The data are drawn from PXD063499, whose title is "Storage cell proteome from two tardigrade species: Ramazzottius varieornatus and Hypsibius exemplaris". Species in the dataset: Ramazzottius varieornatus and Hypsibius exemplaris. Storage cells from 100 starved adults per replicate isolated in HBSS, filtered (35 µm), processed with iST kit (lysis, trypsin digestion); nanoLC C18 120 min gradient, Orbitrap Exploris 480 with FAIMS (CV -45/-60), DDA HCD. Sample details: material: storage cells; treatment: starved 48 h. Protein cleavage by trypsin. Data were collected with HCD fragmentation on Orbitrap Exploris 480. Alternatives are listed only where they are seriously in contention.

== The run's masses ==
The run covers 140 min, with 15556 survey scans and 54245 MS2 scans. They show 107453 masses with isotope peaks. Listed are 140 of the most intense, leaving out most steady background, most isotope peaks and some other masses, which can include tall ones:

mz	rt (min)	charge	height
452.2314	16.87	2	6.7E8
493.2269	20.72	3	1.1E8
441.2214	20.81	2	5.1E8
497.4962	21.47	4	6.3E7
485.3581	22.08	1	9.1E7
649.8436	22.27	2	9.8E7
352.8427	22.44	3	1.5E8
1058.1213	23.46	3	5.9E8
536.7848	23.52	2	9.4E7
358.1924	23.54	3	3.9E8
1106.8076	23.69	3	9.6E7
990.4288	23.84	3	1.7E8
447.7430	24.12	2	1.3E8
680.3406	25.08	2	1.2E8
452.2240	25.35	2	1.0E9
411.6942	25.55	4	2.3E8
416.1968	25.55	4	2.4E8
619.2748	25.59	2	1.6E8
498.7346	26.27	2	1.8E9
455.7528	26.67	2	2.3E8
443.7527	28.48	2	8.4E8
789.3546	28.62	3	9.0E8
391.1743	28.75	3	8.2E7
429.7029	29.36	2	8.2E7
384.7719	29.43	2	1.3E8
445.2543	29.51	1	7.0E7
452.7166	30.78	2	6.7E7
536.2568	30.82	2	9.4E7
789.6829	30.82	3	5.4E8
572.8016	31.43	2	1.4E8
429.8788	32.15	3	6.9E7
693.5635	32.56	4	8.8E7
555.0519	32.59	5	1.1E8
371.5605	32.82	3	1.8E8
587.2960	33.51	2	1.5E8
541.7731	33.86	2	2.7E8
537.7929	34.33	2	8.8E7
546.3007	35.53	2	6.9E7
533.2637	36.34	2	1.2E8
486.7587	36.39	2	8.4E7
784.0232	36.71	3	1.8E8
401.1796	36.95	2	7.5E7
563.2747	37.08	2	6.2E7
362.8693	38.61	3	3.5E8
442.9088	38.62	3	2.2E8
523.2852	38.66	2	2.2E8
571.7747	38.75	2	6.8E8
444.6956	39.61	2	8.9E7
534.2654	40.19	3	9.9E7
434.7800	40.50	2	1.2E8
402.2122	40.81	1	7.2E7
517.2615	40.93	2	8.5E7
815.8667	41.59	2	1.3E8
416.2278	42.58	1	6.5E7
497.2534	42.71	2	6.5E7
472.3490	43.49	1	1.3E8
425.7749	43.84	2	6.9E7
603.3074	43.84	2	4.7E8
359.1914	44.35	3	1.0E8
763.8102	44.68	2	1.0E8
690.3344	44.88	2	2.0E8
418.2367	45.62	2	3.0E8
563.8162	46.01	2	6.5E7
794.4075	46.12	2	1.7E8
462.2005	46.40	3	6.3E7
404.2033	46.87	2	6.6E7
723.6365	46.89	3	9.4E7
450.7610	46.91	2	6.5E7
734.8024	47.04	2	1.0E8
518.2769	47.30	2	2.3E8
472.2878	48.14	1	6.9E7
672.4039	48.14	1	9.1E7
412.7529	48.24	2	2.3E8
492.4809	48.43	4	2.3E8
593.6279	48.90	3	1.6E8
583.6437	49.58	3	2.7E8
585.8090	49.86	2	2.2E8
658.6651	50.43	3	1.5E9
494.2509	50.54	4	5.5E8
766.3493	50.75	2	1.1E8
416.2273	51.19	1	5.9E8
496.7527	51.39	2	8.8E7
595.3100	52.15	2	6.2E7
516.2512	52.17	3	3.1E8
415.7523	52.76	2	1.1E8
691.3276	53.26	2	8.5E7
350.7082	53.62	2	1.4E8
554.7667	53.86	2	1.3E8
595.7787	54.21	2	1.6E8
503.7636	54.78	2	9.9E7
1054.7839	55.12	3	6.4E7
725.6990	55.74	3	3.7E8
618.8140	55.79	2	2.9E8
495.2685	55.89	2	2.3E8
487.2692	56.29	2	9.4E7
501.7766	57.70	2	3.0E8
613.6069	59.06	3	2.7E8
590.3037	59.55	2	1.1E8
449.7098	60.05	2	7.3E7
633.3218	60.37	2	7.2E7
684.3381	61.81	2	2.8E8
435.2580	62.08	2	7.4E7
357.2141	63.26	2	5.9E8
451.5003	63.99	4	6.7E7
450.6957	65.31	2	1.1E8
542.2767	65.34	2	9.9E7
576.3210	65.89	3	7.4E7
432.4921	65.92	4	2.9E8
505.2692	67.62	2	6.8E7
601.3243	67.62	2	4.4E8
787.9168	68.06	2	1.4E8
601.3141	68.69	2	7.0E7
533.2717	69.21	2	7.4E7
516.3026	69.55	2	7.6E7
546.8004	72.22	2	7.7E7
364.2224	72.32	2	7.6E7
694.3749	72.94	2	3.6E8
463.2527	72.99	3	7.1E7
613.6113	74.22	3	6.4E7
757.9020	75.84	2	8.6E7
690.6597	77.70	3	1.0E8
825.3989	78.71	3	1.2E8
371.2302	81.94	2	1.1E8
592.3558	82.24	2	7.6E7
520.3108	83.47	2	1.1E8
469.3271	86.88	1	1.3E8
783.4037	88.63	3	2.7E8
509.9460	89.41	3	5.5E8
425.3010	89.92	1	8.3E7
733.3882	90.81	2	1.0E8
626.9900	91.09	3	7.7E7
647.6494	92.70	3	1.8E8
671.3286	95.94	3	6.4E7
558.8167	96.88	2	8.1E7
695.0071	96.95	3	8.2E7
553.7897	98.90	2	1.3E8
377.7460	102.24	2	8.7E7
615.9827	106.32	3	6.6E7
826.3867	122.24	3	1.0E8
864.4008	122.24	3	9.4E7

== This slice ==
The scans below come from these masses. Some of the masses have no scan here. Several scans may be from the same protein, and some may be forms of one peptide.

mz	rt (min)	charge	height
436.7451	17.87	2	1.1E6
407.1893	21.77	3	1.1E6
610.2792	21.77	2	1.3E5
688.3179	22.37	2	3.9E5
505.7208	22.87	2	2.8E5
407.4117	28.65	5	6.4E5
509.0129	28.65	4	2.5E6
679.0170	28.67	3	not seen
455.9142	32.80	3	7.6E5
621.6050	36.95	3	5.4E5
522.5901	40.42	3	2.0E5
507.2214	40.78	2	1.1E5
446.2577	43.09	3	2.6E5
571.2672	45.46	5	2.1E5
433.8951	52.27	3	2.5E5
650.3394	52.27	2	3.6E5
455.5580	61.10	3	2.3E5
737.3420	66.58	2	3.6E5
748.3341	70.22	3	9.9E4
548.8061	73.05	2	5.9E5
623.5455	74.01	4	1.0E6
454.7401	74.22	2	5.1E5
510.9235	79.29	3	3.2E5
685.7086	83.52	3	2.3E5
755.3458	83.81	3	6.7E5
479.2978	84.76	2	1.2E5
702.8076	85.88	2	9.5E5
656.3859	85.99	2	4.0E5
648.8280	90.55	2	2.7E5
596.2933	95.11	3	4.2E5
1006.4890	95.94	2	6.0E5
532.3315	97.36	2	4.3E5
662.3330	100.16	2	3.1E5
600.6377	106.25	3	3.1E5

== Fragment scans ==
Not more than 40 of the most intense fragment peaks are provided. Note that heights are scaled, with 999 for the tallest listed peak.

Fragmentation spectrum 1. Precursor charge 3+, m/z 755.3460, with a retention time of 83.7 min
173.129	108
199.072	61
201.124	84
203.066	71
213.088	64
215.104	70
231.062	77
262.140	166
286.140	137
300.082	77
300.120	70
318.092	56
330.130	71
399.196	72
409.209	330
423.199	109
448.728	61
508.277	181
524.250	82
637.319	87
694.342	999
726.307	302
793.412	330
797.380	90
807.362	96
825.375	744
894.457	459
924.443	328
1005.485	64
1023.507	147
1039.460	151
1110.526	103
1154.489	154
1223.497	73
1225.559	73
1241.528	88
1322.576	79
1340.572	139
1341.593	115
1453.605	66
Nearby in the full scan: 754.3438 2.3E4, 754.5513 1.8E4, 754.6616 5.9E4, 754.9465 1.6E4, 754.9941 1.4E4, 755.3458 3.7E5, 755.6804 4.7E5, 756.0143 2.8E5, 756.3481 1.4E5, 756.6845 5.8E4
Candidates:
#1 GDIHTSDVVDDSETVGEVFDK - 99%
From: 3-oxo-5-alpha-steroid 4-dehydrogenase C-terminal domain-containing protein (RvY_05613-1, A0A1D1V2B2)
Interpreted peaks:
int TV-CO 173.13
int TV 201.12
int SD 203.07
int DV 215.10
int DD 231.06
y2 262.14
b3 286.14
int DDS-H2O 300.08
int DDS 318.09
int VDD 330.13
y3 409.21
b4 423.20
y4 508.28
b5 524.25
y5 637.32
y6 694.34
b7 726.31
y7 793.41
a8 797.38
b8-H2O 807.36
b8 825.38
y8 894.46
b9 924.44
y9-H2O 1005.49
y9 1023.51
b10 1039.46
y10 1110.53
b11 1154.49
y11 1225.56
b12 1241.53
y12-H2O 1322.58
b14-H2O 1453.61

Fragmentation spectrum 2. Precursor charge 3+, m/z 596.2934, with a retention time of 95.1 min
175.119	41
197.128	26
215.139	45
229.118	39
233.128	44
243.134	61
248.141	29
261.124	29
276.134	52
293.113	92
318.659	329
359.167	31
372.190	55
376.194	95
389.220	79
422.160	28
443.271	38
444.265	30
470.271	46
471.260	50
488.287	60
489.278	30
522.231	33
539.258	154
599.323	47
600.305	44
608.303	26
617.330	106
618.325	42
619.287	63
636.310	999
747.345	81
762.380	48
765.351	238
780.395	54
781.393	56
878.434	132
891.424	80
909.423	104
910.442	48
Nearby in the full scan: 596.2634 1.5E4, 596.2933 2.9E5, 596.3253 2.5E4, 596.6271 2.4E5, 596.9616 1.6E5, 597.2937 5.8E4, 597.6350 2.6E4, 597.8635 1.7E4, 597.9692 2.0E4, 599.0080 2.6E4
Candidates:
#1 QFLVEYEIEPYNSR - 99%
From: Dipeptidyl peptidase 3 (RvY_08855-1, A0A1D1V7A5)
Interpreted peaks:
y1 175.12
int EI-CO 215.14
int VE 229.12
int EI 243.13
a2 248.14
y4-H2O 2+ 261.12
b2 276.13
int EY 293.11
y5 2+ 318.66
y3-NH3 359.17
b3-NH3 372.19
y3 376.19
b3 389.22
b4-NH3 471.26
b4 488.29
y4-NH3 522.23
y4 539.26
b5-H2O 599.32
b5-NH3 600.31
b5 617.33
y5-NH3 619.29
y5 636.31
y6-H2O 747.35
b6-H2O 762.38
y6 765.35
b6 780.40
y7 878.43
b7-H2O 891.42

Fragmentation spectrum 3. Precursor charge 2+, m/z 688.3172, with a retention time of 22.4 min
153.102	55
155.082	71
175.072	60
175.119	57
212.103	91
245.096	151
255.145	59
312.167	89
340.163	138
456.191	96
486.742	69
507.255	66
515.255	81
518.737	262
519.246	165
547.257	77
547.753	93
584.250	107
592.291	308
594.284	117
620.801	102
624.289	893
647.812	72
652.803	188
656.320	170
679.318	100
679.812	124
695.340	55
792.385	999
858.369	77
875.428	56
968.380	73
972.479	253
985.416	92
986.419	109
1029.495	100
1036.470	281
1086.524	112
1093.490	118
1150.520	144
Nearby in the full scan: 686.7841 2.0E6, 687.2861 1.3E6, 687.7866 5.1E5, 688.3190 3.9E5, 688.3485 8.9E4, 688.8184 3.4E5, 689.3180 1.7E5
Candidates:
#1 AGPGGPM(+15.99)PTSSSASR - 99%
From: 3-oxo-5-alpha-steroid 4-dehydrogenase C-terminal domain-containing protein (RvY_05613-1, A0A1D1V2B2)
Interpreted peaks:
int GP 155.08
int SS 175.07
y1 175.12
int GPG 212.10
int PM(+15.99) 245.10
a5 312.17
b5 340.16
int PGGPM(+15.99) 456.19
y10-CH4SO 2+ 486.74
y5 507.26
y11-CH4SO 2+ 515.26
y10 2+ 518.74
y11 2+ 547.26
b7 584.25
y13-CH4SO 2+ 592.29
y6 594.28
y14-CH4SO 2+ 620.80
y13 2+ 624.29
y14 2+ 652.80
precursor-CH4SO 2+ 656.32
precursor-H2O 2+ 679.32
precursor-NH3 2+ 679.81
y7 695.34
y8 792.39
y9-CH4SO 875.43
y10-CH4SO 972.48
y11-CH4SO 1029.50
y10 1036.47
y12-CH4SO 1086.52
y11 1093.49
y12 1150.52

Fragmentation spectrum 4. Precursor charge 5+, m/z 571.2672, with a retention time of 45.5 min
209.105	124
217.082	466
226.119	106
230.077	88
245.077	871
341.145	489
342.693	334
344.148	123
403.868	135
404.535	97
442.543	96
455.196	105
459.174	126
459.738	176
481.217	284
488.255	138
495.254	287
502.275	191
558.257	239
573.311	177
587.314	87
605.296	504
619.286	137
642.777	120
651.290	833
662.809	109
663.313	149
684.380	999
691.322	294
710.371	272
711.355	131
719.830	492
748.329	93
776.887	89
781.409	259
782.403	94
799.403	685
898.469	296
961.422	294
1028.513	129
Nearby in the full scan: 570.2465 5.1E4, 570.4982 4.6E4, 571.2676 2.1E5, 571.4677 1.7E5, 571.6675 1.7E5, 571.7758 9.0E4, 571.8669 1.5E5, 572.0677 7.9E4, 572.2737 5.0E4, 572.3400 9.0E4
Candidates:
#1 (+42.01)-M(+15.99)NAHVHVNPGADLGGDGYAHAHAGGNVR - 99%
From: 3-oxo-5-alpha-steroid 4-dehydrogenase C-terminal domain-containing protein (RvY_05613-1, A0A1D1V2B2)
Interpreted peaks:
int AH 209.11
int PGA 226.12
int GGD 230.08
int PGAD 341.15
y12 3+ 403.87
y9 2+ 459.74
b8 2+ 481.22
y10 2+ 495.25
y5 502.28
b10 2+ 558.26
y6 573.31
y12 2+ 605.30
b12-NH3 2+ 642.78
b12 2+ 651.29
y13 2+ 662.81
y13 2+ 13C 663.31
y14 2+ 691.32
y7 710.37
y15 2+ 719.83
b6 748.33
y8 781.41
b8 961.42

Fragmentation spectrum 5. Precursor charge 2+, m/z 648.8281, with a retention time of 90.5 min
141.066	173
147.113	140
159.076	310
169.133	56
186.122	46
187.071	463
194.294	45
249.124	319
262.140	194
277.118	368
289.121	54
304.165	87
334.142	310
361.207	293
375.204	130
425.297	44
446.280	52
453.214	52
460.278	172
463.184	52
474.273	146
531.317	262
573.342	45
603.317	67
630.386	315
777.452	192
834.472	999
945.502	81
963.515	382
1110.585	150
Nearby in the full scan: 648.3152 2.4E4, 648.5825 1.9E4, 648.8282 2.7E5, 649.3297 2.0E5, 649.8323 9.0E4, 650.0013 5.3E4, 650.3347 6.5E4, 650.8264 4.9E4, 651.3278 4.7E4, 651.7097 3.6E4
Candidates:
#1 GEFEGFVAVVDK - 99%
From: Dipeptidyl peptidase 3 (RvY_08855-1, A0A1D1V7A5)
Interpreted peaks:
y1 147.11
a2 159.08
b2 187.07
int EF-CO 249.12
y2 262.14
int EF 277.12
int GFV 304.17
b3 334.14
y3 361.21
int GFVA 375.20
y4 460.28
b4 463.18
y5 531.32
y6 630.39
y7 777.45
y8 834.47
y9-H2O 945.50
y9 963.52
y10 1110.59

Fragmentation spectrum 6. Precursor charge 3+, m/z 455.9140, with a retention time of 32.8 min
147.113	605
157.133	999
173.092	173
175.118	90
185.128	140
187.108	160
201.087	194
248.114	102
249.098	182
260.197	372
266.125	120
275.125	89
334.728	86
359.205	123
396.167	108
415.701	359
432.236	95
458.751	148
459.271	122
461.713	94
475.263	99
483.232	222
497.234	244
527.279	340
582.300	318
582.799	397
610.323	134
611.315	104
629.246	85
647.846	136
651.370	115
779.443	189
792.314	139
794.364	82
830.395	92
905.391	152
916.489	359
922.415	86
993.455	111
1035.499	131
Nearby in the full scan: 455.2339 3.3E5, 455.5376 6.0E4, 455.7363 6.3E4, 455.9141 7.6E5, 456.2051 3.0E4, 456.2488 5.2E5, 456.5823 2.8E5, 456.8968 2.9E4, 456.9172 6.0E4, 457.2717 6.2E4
Candidates:
#1 ALQHHQDYLLK - 99%
From: 3-oxo-5-alpha-steroid 4-dehydrogenase C-terminal domain-containing protein (RvY_05613-1, A0A1D1V2B2)
Interpreted peaks:
y1 147.11
a2 157.13
b2 185.13
y2 260.20
int QH 266.13
int HH 275.13
b7 2+ 415.70
b4-H2O 432.24
y7 2+ 458.75
b8 2+ 497.23
y8 2+ 527.28
y9-H2O 2+ 582.30
y9-NH3 2+ 582.80
b10 2+ 610.32
y10 2+ 647.85
y5 651.37
y6 779.44
b7 830.40
y7 916.49
b8 993.46

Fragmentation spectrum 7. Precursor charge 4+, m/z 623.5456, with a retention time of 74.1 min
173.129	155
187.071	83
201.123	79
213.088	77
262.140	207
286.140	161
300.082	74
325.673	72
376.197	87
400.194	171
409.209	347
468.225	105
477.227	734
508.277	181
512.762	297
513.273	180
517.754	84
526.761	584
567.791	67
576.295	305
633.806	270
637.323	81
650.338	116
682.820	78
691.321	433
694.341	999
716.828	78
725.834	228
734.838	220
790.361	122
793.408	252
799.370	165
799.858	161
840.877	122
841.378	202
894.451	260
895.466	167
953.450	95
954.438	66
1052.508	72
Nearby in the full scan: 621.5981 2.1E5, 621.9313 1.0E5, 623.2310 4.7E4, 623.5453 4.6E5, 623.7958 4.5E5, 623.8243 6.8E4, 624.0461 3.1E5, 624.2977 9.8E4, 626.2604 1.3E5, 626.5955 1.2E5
Compared with scan 1, this peptide measures about 227.14 Da heavier. Recurring here: that scan's y2, y3, y4, y5, y6, y7 and y8. Shifted by that mass: scan 1's b3 to 513.27 (b5 here), b4 to 650.34 (b6 here), b7 to 953.45 (b9 here), b8 to 1052.51 (b10 here).
Candidates:
#1 ARGDIHTSDVVDDSETVGEVFDK - 99%
From: 3-oxo-5-alpha-steroid 4-dehydrogenase C-terminal domain-containing protein (RvY_05613-1, A0A1D1V2B2)
Interpreted peaks:
int TV-CO 173.13
int GE 187.07
int TV 201.12
y2 262.14
int GDI 286.14
b6 2+ 325.67
b7 2+ 376.20
b4 400.19
y3 409.21
b9-H2O 2+ 468.23
b9 2+ 477.23
y4 508.28
b5 513.27
b10-H2O 2+ 517.75
b10 2+ 526.76
b11 2+ 576.30
b12 2+ 633.81
y5 637.32
b6 650.34
b13 2+ 691.32
y6 694.34
b14-H2O 2+ 725.83
b14 2+ 734.84
b15-H2O 2+ 790.36
y7 793.41
b16-H2O 2+ 840.88
b16-NH3 2+ 841.38
y8 894.45
b9 953.45
b10 1052.51

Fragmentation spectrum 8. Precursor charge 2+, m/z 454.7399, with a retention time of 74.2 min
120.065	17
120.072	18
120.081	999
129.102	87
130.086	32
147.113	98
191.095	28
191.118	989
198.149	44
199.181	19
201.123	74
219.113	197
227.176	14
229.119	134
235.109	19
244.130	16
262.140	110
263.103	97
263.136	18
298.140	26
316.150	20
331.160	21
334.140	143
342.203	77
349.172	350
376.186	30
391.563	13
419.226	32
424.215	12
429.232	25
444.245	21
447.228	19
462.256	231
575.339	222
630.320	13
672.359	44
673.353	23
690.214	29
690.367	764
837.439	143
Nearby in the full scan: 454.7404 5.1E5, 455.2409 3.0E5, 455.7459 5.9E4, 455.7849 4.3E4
Candidates:
#1 AFDLLSDK - 99%
From: Dipeptidyl peptidase 3 (RvY_08855-1, A0A1D1V7A5)
Interpreted peaks:
immonium F 120.08
y1-H2O 129.10
y1-NH3 130.09
y1 147.11
a2 191.12
int LL-CO 199.18
int LS 201.12
b2 219.11
int LL 227.18
int DL 229.12
int FD-CO 235.11
y2-H2O 244.13
y2 262.14
int FD 263.10
int LSD-H2O 298.14
int LSD 316.15
y3-H2O 331.16
b3 334.14
int DLL 342.20
y3 349.17
int FDL 376.19
y7 2+ 419.23
int DLLS 429.23
y4-H2O 444.25
b4 447.23
y4 462.26
y5 575.34
y6-H2O 672.36
y6 690.37
y7 837.44

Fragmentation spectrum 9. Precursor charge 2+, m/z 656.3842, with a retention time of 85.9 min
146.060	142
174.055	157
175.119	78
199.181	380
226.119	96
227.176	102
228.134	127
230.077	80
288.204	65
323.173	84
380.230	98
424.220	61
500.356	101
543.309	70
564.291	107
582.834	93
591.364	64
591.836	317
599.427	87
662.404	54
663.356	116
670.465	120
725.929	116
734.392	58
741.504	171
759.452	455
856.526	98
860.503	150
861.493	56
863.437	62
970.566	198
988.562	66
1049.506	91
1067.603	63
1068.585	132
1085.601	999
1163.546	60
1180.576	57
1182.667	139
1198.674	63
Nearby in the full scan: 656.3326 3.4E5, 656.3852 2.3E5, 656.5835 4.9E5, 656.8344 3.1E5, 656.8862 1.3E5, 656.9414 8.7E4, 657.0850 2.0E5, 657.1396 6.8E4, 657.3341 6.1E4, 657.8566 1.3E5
Candidates:
#1 IIDNDAAVLVLR - 99%
From: Peptidase S1 domain-containing protein (RvY_15264-1, A0A1D1VXQ6)
Interpreted peaks:
y1 175.12
a2 199.18
b2 227.18
int DN 230.08
y2 288.20
y4 500.36
y10 2+ 543.31
y5 599.43
y6 670.47
y7 741.50
y8 856.53
y9 970.57
y10-H2O 1067.60
y10-NH3 1068.59
y10 1085.60
y11 1198.67

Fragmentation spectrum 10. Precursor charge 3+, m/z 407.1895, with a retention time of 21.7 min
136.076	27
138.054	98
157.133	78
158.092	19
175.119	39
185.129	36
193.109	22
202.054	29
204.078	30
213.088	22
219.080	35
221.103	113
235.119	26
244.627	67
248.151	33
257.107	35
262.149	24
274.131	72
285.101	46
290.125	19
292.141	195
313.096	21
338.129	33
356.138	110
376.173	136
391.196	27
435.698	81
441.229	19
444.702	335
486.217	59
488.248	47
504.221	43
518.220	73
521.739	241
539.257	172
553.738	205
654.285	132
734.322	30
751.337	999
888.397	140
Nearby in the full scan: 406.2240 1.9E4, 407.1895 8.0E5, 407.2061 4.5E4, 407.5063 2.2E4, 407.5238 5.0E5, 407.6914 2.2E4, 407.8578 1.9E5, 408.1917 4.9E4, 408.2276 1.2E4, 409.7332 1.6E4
Candidates:
#1 IAM(+15.99)HPDYNSR - 99%
From: Peptidase S1 domain-containing protein (RvY_15264-1, A0A1D1VXQ6)
Interpreted peaks:
immonium Y 136.08
a2 157.13
y1-NH3 158.09
y1 175.12
b2 185.13
int PD 213.09
int AM(+15.99) 219.08
int HP 235.12
int M(+15.99)H-CO 257.11
y2 262.15
int M(+15.99)H 285.10
int AM(+15.99)H 356.14
y6 2+ 376.17
y7-H2O 2+ 435.70
y7 2+ 444.70
y8-CH4SO 2+ 486.22
y8 2+ 518.22
y9-CH4SO 2+ 521.74
y4 539.26
y9 2+ 553.74
y5 654.29
y6 751.34
y7 888.40

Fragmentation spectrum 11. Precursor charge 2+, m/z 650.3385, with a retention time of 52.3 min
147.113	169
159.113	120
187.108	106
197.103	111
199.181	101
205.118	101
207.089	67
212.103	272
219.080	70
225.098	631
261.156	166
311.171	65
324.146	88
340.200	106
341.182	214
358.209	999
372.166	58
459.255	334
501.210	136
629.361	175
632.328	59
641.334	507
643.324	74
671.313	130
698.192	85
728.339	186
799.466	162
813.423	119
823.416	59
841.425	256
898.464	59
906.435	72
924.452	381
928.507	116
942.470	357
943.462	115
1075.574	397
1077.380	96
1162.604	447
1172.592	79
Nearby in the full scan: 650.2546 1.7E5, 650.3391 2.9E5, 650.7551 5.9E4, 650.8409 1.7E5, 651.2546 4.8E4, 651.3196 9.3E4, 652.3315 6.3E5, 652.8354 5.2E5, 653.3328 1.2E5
Candidates:
#1 HSFEGLGITPNK - 99%
From: Uncharacterized protein (RvY_05162-1, A0A1D1UU40)
Interpreted peaks:
y1 147.11
a2 197.10
b2-H2O 207.09
int PN 212.10
b2 225.10
y2 261.16
y3-H2O 340.20
y3-NH3 341.18
y3 358.21
b3 372.17
y4 459.26
b4 501.21
y6 629.36
precursor-H2O 2+ 641.33
b6 671.31
b7 728.34
y8 799.47
a8 813.42
b8-H2O 823.42
b8 841.43
b9-H2O 924.45
y9 928.51
b9 942.47
y10 1075.57
y11 1162.60

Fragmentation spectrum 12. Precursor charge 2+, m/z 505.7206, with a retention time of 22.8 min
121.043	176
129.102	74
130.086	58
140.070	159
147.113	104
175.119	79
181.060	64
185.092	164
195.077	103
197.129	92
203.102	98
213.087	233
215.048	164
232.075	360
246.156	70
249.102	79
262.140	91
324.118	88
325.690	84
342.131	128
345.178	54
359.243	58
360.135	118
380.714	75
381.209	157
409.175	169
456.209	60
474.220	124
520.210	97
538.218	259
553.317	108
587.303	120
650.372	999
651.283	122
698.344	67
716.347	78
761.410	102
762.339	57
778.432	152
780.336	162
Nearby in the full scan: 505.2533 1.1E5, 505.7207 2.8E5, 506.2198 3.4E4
Candidates:
#1 ETELEM(+15.99)DK - 98%
From: Uncharacterized protein (RvY_05162-1, A0A1D1UU40)
Interpreted peaks:
y1-H2O 129.10
y1-NH3 130.09
y1 147.11
a2 203.10
b2-H2O 213.09
y2 262.14
b3-H2O 342.13
y3-CH4SO 345.18
y3 409.18
y4-CH4SO 474.22
y4-H2O 520.21
y4 538.22
y5-CH4SO 587.30
y6-CH4SO 716.35
y6-H2O 762.34
y6 780.34

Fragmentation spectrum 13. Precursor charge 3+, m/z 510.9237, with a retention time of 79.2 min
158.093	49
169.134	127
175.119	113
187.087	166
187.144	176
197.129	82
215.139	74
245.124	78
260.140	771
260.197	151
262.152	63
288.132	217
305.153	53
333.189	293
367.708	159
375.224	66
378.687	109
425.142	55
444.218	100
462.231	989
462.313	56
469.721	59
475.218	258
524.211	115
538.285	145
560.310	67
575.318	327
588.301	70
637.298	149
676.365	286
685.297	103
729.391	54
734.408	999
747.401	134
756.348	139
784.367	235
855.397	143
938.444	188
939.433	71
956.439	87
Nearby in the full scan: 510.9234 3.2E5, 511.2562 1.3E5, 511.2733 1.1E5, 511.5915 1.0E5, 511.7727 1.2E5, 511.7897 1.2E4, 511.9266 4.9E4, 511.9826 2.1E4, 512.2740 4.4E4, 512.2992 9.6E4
Candidates:
#1 VGDHDLFATIEASR - 99%
From: Cubilin (RvY_09127-1, A0A1D1V8D3)
Interpreted peaks:
y1-NH3 158.09
y1 175.12
int TI-CO 187.14
int TI-H2O 197.13
int TI 215.14
y2-NH3 245.12
y2 262.15
y3 333.19
int GDHD 425.14
y4-H2O 444.22
y4 462.23
b9-H2O 2+ 469.72
b5 524.21
y5 575.32
b6 637.30
y6 676.37
y7-H2O 729.39
y7 747.40
b7 784.37
b8 855.40
b9-H2O 938.44
b9 956.44

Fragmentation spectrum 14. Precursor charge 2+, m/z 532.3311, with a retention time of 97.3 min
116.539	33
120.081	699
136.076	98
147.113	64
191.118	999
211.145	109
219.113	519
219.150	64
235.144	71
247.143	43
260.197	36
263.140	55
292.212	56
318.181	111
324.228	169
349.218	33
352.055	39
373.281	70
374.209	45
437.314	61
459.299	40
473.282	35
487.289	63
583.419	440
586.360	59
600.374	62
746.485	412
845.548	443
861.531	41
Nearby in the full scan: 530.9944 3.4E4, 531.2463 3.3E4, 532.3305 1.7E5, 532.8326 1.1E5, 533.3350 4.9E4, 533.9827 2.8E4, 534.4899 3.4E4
Candidates:
#1 AFVYPLLIK - 99%
From: 3-oxo-5-alpha-steroid 4-dehydrogenase C-terminal domain-containing protein (RvY_05613-1, A0A1D1V2B2)
Interpreted peaks:
immonium F 120.08
immonium Y 136.08
y1 147.11
a2 191.12
int PL 211.15
b2 219.11
int FV-CO 219.15
int VY-CO 235.14
int FV 247.14
y2 260.20
int VY 263.14
y5 2+ 292.21
b3 318.18
int PLL 324.23
y3 373.28
int YPL 374.21
int PLLI 437.31
int YPLL 487.29
y5 583.42
y6 746.49
y7 845.55

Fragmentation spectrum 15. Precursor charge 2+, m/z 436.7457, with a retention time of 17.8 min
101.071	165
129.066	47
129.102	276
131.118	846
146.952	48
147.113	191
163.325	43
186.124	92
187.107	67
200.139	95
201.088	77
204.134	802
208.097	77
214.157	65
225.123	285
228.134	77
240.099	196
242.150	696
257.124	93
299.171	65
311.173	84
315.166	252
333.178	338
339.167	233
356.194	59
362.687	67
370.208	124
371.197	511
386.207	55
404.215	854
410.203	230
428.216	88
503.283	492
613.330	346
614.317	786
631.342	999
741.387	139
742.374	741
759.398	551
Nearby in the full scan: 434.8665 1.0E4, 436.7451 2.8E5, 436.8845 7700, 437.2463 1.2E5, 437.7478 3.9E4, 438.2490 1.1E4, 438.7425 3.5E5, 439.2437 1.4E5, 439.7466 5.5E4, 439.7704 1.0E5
Candidates:
#1 IQQVAEGK - 99%
From: Uncharacterized protein (RvY_05162-1, A0A1D1UU40)
Interpreted peaks:
immonium Q 101.07
y1-H2O 129.10
y1 147.11
y2-H2O 186.12
y2-NH3 187.11
int QV-CO 200.14
int AE 201.09
y2 204.13
a2 214.16
b2-NH3 225.12
int QV 228.13
b2 242.15
int QQ 257.12
int QVA 299.17
y3-H2O 315.17
y3 333.18
int QQV 356.19
b3 370.21
y7-H2O 2+ 371.20
y4-H2O 386.21
y4 404.22
int QVAE 428.22
y5 503.28
y6-H2O 613.33
y6-NH3 614.32
y6 631.34
y7-H2O 741.39
y7-NH3 742.37
y7 759.40

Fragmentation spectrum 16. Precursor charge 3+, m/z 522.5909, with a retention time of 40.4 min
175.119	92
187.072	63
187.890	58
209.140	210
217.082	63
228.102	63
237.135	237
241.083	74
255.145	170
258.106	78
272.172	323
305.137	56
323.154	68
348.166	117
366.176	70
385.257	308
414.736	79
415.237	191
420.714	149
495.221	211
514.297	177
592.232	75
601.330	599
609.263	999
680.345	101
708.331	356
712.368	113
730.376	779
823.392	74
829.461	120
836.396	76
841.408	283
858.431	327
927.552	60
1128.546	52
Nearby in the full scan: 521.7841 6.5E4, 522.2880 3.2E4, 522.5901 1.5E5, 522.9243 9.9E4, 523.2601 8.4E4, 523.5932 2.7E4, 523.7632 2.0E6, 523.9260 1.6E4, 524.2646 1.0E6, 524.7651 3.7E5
Candidates:
#1 HVEENVQESELPR - 99%
From: Cubilin (RvY_09127-1, A0A1D1V8D3)
Interpreted peaks:
y1 175.12
a2 209.14
int ES 217.08
b2 237.14
y2-NH3 255.15
int QE 258.11
y2 272.17
b5 2+ 305.14
b3-H2O 348.17
b3 366.18
y3 385.26
y7-H2O 2+ 420.71
b4 495.22
y4 514.30
b5-NH3 592.23
y5 601.33
b5 609.26
b6 708.33
y6-H2O 712.37
y6 730.38
b7 836.40
y7-NH3 841.41
y7 858.43

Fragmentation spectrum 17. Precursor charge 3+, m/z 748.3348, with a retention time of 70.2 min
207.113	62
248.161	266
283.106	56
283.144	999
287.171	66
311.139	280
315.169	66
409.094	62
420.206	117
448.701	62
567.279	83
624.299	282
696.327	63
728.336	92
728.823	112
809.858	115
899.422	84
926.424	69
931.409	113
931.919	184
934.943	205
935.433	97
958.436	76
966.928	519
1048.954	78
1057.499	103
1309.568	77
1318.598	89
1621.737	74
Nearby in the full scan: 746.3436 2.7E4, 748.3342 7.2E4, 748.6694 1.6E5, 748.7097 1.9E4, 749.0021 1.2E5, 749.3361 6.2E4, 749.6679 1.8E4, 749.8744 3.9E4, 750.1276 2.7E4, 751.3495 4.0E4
Candidates:
#1 FYASGVYHNM(+15.99)GNYVGFGDTK - 99%
From: Dipeptidyl peptidase 3 (RvY_08855-1, A0A1D1V7A5)
Interpreted peaks:
y2 248.16
a2 283.14
b2 311.14
int ASGV 315.17
y4 420.21
y5 567.28
y6 624.30
y14 2+ 809.86
y17-CH4SO 2+ 899.42
y17 2+ 931.41
b17-H2O 2+ 931.92
y18-NH3 2+ 958.44
y18 2+ 966.93
b19 2+ 1048.95
y10 1057.50
y12 1318.60

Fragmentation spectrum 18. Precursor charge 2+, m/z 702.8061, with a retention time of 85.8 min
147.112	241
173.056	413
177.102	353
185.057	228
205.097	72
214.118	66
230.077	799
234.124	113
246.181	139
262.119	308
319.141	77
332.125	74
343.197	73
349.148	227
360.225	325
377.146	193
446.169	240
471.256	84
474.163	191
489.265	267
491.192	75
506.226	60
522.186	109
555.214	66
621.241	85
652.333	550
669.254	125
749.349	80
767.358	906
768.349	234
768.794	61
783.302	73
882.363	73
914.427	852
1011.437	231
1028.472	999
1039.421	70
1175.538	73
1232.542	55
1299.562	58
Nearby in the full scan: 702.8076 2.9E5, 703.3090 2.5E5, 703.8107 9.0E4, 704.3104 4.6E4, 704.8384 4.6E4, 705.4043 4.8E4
Candidates:
#1 DGGFNFDYENVK - 99%
From: Dipeptidyl peptidase 3 (RvY_08855-1, A0A1D1V7A5)
Interpreted peaks:
y1 147.11
b2 173.06
int GF-CO 177.10
int GF 205.10
int NV 214.12
b3 230.08
int FN-CO 234.12
y2 246.18
int FN 262.12
int GFN 319.14
y3-NH3 343.20
y3 360.23
b4 377.15
y4-H2O 471.26
b5-NH3 474.16
y4 489.27
b5 491.19
y8-NH3 2+ 506.23
int DYEN 522.19
y5 652.33
y6-H2O 749.35
y6 767.36
y7 914.43
y8-NH3 1011.44
y8 1028.47
y9 1175.54

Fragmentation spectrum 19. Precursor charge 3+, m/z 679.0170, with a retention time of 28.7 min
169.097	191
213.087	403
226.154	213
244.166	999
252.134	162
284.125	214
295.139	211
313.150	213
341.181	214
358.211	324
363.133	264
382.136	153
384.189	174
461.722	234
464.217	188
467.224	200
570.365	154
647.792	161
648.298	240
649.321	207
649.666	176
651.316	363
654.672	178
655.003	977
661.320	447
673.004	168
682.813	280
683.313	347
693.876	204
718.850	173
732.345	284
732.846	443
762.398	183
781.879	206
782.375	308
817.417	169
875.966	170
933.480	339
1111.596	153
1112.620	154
Candidates:
#1 APDVQHHHAQENVVINPK isolated at M+2 - 99%
From: 3-oxo-5-alpha-steroid 4-dehydrogenase C-terminal domain-containing protein (RvY_05613-1, A0A1D1V2B2)
Interpreted peaks:
b2 169.10
y2-H2O 226.15
y2 244.17
b3 284.13
y3-NH3 341.18
y3 358.21
b7-H2O 2+ 384.19
b8 2+ 461.72
y5 570.37
b6 648.30
y17 3+ 654.67
y17 3+ 13C 655.00
b12 2+ 682.81
b12 2+ 13C 683.31
b13 2+ 732.35
b13 2+ 13C 732.85
b14 2+ 781.88
b14 2+ 13C 782.38
y14-NH3 2+ 817.42
y10 1111.60

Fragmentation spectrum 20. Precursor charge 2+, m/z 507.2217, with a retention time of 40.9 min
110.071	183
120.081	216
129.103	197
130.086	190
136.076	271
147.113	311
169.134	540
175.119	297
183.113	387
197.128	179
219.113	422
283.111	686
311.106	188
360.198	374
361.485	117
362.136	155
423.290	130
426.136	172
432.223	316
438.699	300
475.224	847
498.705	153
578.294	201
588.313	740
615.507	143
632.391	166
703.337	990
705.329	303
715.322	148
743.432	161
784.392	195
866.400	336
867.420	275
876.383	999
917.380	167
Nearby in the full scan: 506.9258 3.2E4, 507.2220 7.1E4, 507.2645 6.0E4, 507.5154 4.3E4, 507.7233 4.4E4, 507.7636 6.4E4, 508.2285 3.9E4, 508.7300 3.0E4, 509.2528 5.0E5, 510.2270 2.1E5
Candidates:
#1 M(+15.99)YDLDNAR - 99%
From: Dipeptidyl peptidase 3 (RvY_08855-1, A0A1D1V7A5)
Interpreted peaks:
immonium Y 136.08
y1 175.12
a2 283.11
b2 311.11
y3 360.20
b3-CH4SO 362.14
b3 426.14
y4 475.22
precursor-NH3 2+ 498.71
y5 588.31
y6 703.34
y7 866.40

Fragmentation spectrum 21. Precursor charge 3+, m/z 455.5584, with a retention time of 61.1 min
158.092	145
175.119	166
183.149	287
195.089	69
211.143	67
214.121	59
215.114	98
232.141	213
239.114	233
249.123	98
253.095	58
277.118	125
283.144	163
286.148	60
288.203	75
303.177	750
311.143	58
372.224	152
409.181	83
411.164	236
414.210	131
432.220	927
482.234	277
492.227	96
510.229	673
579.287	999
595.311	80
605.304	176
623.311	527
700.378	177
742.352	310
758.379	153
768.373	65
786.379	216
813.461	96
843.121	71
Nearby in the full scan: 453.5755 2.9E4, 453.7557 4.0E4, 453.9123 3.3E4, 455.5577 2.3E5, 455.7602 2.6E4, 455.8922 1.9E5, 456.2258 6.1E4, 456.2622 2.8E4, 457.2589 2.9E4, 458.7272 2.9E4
Candidates:
#1 THDGVLYFEAGR - 99%
From: Cubilin (RvY_09127-1, A0A1D1V8D3)
Interpreted peaks:
y1-NH3 158.09
y1 175.12
y2-NH3 215.11
y2 232.14
b2 239.11
int FE-CO 249.12
int HD 253.10
int FE 277.12
y3-NH3 286.15
y3 303.18
int HDGV 409.18
b4 411.16
y4-H2O 414.21
y4 432.22
a5 482.23
b5-H2O 492.23
b5 510.23
y5 579.29
b6-H2O 605.30
b6 623.31
y6 742.35
a7 758.38
b7-H2O 768.37
b7 786.38

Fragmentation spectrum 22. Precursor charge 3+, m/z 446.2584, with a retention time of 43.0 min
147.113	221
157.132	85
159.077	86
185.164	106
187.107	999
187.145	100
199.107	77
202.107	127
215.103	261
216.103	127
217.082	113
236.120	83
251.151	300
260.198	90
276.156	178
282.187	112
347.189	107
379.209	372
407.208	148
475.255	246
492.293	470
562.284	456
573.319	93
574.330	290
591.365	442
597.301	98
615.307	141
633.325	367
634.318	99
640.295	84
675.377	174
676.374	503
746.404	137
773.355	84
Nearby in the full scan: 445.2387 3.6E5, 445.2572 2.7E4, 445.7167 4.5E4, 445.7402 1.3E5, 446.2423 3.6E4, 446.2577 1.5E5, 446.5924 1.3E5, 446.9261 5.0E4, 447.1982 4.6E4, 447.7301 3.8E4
Candidates:
#1 LHQLVLASGAAEK - 99%
From: Dipeptidyl peptidase 3 (RvY_08855-1, A0A1D1V7A5)
Interpreted peaks:
y1 147.11
int AS 159.08
b2 251.15
y2 276.16
y3 347.19
b3 379.21
y5 475.26
b4 492.29
y6 562.28
b5-NH3 574.33
b5 591.37
y7-H2O 615.31
y7 633.33
y8 746.40

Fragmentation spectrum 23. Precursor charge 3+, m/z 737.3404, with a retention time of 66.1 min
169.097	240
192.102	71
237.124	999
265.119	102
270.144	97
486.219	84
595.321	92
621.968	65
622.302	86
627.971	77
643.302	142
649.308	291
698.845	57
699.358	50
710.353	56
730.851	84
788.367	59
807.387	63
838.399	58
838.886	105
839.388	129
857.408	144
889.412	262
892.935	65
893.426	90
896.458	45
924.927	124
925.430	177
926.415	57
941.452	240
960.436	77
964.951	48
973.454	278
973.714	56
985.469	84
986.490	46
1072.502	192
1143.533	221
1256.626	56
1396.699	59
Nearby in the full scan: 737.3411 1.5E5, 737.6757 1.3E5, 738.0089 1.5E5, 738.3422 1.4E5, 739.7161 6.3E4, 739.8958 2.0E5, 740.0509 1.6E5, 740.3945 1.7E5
Candidates:
#1 TYPATTDGM(+15.99)IASFQDRYEK - 99%
From: Dipeptidyl peptidase 3 (RvY_08855-1, A0A1D1V7A5)
Interpreted peaks:
int PA 169.10
a2 237.12
b2 265.12
int PAT 270.14
int PATTD 486.22
y4 595.32
y17 3+ 649.31
y12-CH4SO 2+ 698.85
y5 710.35
y12 2+ 730.85
y13 2+ 788.37
y6 838.40
y14 2+ 838.89
y14 2+ 13C 839.39
y15-CH4SO 2+ 857.41
y15 2+ 889.41
y16 2+ 924.93
y16 2+ 13C 925.43
y17-CH4SO 2+ 941.45
y17-NH3 2+ 964.95
y17 2+ 973.45
y7 985.47
y8 1072.50
y9 1143.53
y10 1256.63

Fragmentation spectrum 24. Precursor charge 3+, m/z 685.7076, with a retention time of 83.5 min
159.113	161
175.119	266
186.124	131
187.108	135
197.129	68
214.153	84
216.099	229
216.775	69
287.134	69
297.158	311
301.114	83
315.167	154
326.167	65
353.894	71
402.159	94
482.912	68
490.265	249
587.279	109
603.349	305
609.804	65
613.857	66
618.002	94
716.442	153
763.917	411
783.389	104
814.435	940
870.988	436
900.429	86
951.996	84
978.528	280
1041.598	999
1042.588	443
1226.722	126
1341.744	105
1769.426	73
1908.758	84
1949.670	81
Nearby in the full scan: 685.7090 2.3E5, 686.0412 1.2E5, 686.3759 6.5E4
Candidates:
#1 VSQITGQDGKPDLLLSLDR - 99%
From: Dipeptidyl peptidase 3 (RvY_08855-1, A0A1D1V7A5)
Interpreted peaks:
a2 159.11
y1 175.12
int GK 186.12
b2 187.11
int SQ 216.10
int TGQ 287.13
b3-H2O 297.16
int GQD 301.11
b3 315.17
y4 490.27
y5 603.35
y11 2+ 613.86
y6 716.44
y14 2+ 763.92
y15 2+ 814.44
y16 2+ 870.99
y18 2+ 978.53
y9 1041.60
y11 1226.72
y12 1341.74

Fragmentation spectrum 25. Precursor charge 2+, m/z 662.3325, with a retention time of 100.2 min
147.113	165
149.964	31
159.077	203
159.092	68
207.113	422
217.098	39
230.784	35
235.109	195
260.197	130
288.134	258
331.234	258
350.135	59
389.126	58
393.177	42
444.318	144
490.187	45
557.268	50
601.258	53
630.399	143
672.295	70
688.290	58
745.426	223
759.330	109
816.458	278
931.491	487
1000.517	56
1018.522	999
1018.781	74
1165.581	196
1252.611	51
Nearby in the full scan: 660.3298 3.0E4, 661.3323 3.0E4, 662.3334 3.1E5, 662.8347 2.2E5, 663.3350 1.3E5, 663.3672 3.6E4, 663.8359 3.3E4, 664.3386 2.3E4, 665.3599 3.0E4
Candidates:
#1 ASFSDADWLALK - 99%
From: Dipeptidyl peptidase 3 (RvY_08855-1, A0A1D1V7A5)
Interpreted peaks:
y1 147.11
b2 159.08
immonium W 159.09
int SF-CO 207.11
int SF-H2O 217.10
int SF 235.11
y2 260.20
b3-H2O 288.13
y3 331.23
int FSD 350.14
b4 393.18
y4 444.32
y5 630.40
y6 745.43
y7 816.46
y8 931.49
y9-H2O 1000.52
y9 1018.52
y10 1165.58
y11 1252.61

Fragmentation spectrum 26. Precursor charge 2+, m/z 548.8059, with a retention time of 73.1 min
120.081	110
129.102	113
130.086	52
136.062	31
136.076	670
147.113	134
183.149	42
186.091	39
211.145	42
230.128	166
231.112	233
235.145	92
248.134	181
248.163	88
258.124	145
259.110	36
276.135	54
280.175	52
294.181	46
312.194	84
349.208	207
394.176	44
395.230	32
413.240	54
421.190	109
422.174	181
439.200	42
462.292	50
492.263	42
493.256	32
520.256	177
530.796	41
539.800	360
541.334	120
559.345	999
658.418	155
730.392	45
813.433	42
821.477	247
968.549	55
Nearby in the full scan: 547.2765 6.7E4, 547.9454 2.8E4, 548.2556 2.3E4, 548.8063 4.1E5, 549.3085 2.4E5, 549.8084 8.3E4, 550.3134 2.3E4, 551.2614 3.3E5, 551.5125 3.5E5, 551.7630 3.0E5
Candidates:
#1 QFYVPLTTK - 99%
From: Dipeptidyl peptidase 3 (RvY_08855-1, A0A1D1V7A5)
Interpreted peaks:
immonium F 120.08
y1-H2O 129.10
y1-NH3 130.09
immonium Y 136.08
y1 147.11
int PL-CO 183.15
int PL 211.15
y2 248.16
b2-H2O 258.12
b2-NH3 259.11
b2 276.14
y5 2+ 280.18
int PLT-H2O 294.18
int PLT 312.19
y3 349.21
int PLTT 413.24
b3-H2O 421.19
b3-NH3 422.17
b3 439.20
y4 462.29
b4-H2O 520.26
precursor-H2O 2+ 539.80
y5-H2O 541.33
y5 559.35
y6 658.42
b6-H2O 730.39
y7 821.48
y8 968.55

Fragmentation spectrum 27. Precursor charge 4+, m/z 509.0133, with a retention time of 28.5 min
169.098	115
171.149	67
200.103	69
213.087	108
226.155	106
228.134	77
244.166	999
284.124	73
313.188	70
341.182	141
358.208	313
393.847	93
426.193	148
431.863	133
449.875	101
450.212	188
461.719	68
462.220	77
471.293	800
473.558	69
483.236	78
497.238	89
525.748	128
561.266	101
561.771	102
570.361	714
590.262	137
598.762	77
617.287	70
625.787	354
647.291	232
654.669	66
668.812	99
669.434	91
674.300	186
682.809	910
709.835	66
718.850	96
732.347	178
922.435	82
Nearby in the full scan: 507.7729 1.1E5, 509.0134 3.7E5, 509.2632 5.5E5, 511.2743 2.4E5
Candidates:
#1 APDVQHHHAQENVVINPK - 99%
From: 3-oxo-5-alpha-steroid 4-dehydrogenase C-terminal domain-containing protein (RvY_05613-1, A0A1D1V2B2)
Interpreted peaks:
b2 169.10
int AQ 200.10
int PD 213.09
y2-H2O 226.16
int VQ 228.13
y2 244.17
b3 284.12
int NVV 313.19
y3-NH3 341.18
y3 358.21
b8 2+ 461.72
b8 2+ 13C 462.22
y4 471.29
b9 2+ 497.24
b10 2+ 561.27
b10 2+ 13C 561.77
y5 570.36
b11 2+ 625.79
y17 3+ 654.67
y6 669.43
b12-NH3 2+ 674.30
b12 2+ 682.81
b13 2+ 732.35
b8 922.44

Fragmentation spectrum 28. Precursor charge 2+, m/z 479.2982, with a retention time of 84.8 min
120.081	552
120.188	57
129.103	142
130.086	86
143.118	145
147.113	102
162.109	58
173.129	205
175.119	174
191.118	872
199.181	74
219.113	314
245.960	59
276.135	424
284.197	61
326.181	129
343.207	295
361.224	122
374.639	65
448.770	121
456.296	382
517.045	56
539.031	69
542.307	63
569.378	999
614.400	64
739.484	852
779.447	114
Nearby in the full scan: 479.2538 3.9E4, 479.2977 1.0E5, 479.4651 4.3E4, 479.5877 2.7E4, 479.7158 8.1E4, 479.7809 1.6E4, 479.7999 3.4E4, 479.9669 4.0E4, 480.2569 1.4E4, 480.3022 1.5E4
Candidates:
#1 AFGILIPAR - 99%
From: 3-oxo-5-alpha-steroid 4-dehydrogenase C-terminal domain-containing protein (RvY_05613-1, A0A1D1V2B2)
Interpreted peaks:
immonium F 120.08
y1 175.12
a2 191.12
b2 219.11
b3 276.14
int GIL 284.20
y3-NH3 326.18
y3 343.21
y4 456.30
y5 569.38
y7 739.48

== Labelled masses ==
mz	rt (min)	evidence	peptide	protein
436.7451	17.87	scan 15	IQQVAEGK	Uncharacterized protein (A0A1D1UU40)
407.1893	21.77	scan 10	IAM(+15.99)HPDYNSR	Peptidase S1 domain-containing protein (A0A1D1VXQ6)
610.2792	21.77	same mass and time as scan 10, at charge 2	IAM(+15.99)HPDYNSR	Peptidase S1 domain-containing protein (A0A1D1VXQ6)
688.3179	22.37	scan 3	AGPGGPM(+15.99)PTSSSASR	3-oxo-5-alpha-steroid 4-dehydrogenase C-terminal domain-containing protein (A0A1D1V2B2)
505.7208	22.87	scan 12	ETELEM(+15.99)DK	Uncharacterized protein (A0A1D1UU40)
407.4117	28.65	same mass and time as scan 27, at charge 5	APDVQHHHAQENVVINPK	3-oxo-5-alpha-steroid 4-dehydrogenase C-terminal domain-containing protein (A0A1D1V2B2)
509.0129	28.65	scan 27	APDVQHHHAQENVVINPK	3-oxo-5-alpha-steroid 4-dehydrogenase C-terminal domain-containing protein (A0A1D1V2B2)
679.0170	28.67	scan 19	APDVQHHHAQENVVINPK isolated at M+2	3-oxo-5-alpha-steroid 4-dehydrogenase C-terminal domain-containing protein (A0A1D1V2B2)
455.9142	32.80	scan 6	ALQHHQDYLLK	3-oxo-5-alpha-steroid 4-dehydrogenase C-terminal domain-containing protein (A0A1D1V2B2)
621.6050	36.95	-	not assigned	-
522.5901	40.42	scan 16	HVEENVQESELPR	Cubilin (A0A1D1V8D3)
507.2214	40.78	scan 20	M(+15.99)YDLDNAR	Dipeptidyl peptidase 3 (A0A1D1V7A5)
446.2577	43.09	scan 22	LHQLVLASGAAEK	Dipeptidyl peptidase 3 (A0A1D1V7A5)
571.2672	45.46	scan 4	(+42.01)-M(+15.99)NAHVHVNPGADLGGDGYAHAHAGGNVR	3-oxo-5-alpha-steroid 4-dehydrogenase C-terminal domain-containing protein (A0A1D1V2B2)
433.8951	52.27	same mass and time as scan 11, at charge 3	HSFEGLGITPNK	Uncharacterized protein (A0A1D1UU40)
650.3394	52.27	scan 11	HSFEGLGITPNK	Uncharacterized protein (A0A1D1UU40)
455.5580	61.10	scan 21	THDGVLYFEAGR	Cubilin (A0A1D1V8D3)
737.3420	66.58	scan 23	TYPATTDGM(+15.99)IASFQDRYEK	Dipeptidyl peptidase 3 (A0A1D1V7A5)
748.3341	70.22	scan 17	FYASGVYHNM(+15.99)GNYVGFGDTK	Dipeptidyl peptidase 3 (A0A1D1V7A5)
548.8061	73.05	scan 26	QFYVPLTTK	Dipeptidyl peptidase 3 (A0A1D1V7A5)
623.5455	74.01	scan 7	ARGDIHTSDVVDDSETVGEVFDK	3-oxo-5-alpha-steroid 4-dehydrogenase C-terminal domain-containing protein (A0A1D1V2B2)
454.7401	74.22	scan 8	AFDLLSDK	Dipeptidyl peptidase 3 (A0A1D1V7A5)
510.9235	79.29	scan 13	VGDHDLFATIEASR	Cubilin (A0A1D1V8D3)
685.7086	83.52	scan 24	VSQITGQDGKPDLLLSLDR	Dipeptidyl peptidase 3 (A0A1D1V7A5)
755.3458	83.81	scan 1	GDIHTSDVVDDSETVGEVFDK	3-oxo-5-alpha-steroid 4-dehydrogenase C-terminal domain-containing protein (A0A1D1V2B2)
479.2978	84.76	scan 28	AFGILIPAR	3-oxo-5-alpha-steroid 4-dehydrogenase C-terminal domain-containing protein (A0A1D1V2B2)
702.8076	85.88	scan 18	DGGFNFDYENVK	Dipeptidyl peptidase 3 (A0A1D1V7A5)
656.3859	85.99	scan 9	IIDNDAAVLVLR	Peptidase S1 domain-containing protein (A0A1D1VXQ6)
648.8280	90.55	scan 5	GEFEGFVAVVDK	Dipeptidyl peptidase 3 (A0A1D1V7A5)
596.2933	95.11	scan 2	QFLVEYEIEPYNSR	Dipeptidyl peptidase 3 (A0A1D1V7A5)
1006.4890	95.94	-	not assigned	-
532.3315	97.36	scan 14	AFVYPLLIK	3-oxo-5-alpha-steroid 4-dehydrogenase C-terminal domain-containing protein (A0A1D1V2B2)
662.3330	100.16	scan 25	ASFSDADWLALK	Dipeptidyl peptidase 3 (A0A1D1V7A5)
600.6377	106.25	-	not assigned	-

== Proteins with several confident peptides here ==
- Scans 1, 3, 4, 6, 7, 14, 19, 27 and 28: 8 peptides of 3-oxo-5-alpha-steroid 4-dehydrogenase C-terminal domain-containing protein (RvY_05613-1, A0A1D1V2B2). These scans cover residues 1-46, 112-120, 165-173, 248-270, 279-293 and 353-363 of its 380 residues.
- Scans 2, 5, 8, 17, 18, 20, 22, 23, 24, 25 and 26: 11 peptides of Dipeptidyl peptidase 3 (RvY_08855-1, A0A1D1V7A5). These scans cover residues 75-83, 92-99, 153-184, 194-206, 222-229, 258-271, 397-408, 535-546, 655-673 and 757-775 of its 796 residues.
- Scans 9 and 10: 2 peptides of Peptidase S1 domain-containing protein (RvY_15264-1, A0A1D1VXQ6). These scans cover residues 127-148 of its 293 residues.
- Scans 11, 12 and 15: 3 peptides of Uncharacterized protein (RvY_05162-1, A0A1D1UU40). These scans cover residues 93-120 of its 120 residues.
- Scans 13, 16 and 21: 3 peptides of Cubilin (RvY_09127-1, A0A1D1V8D3). These scans cover residues 37-49, 52-63 and 78-91 of its 1876 residues.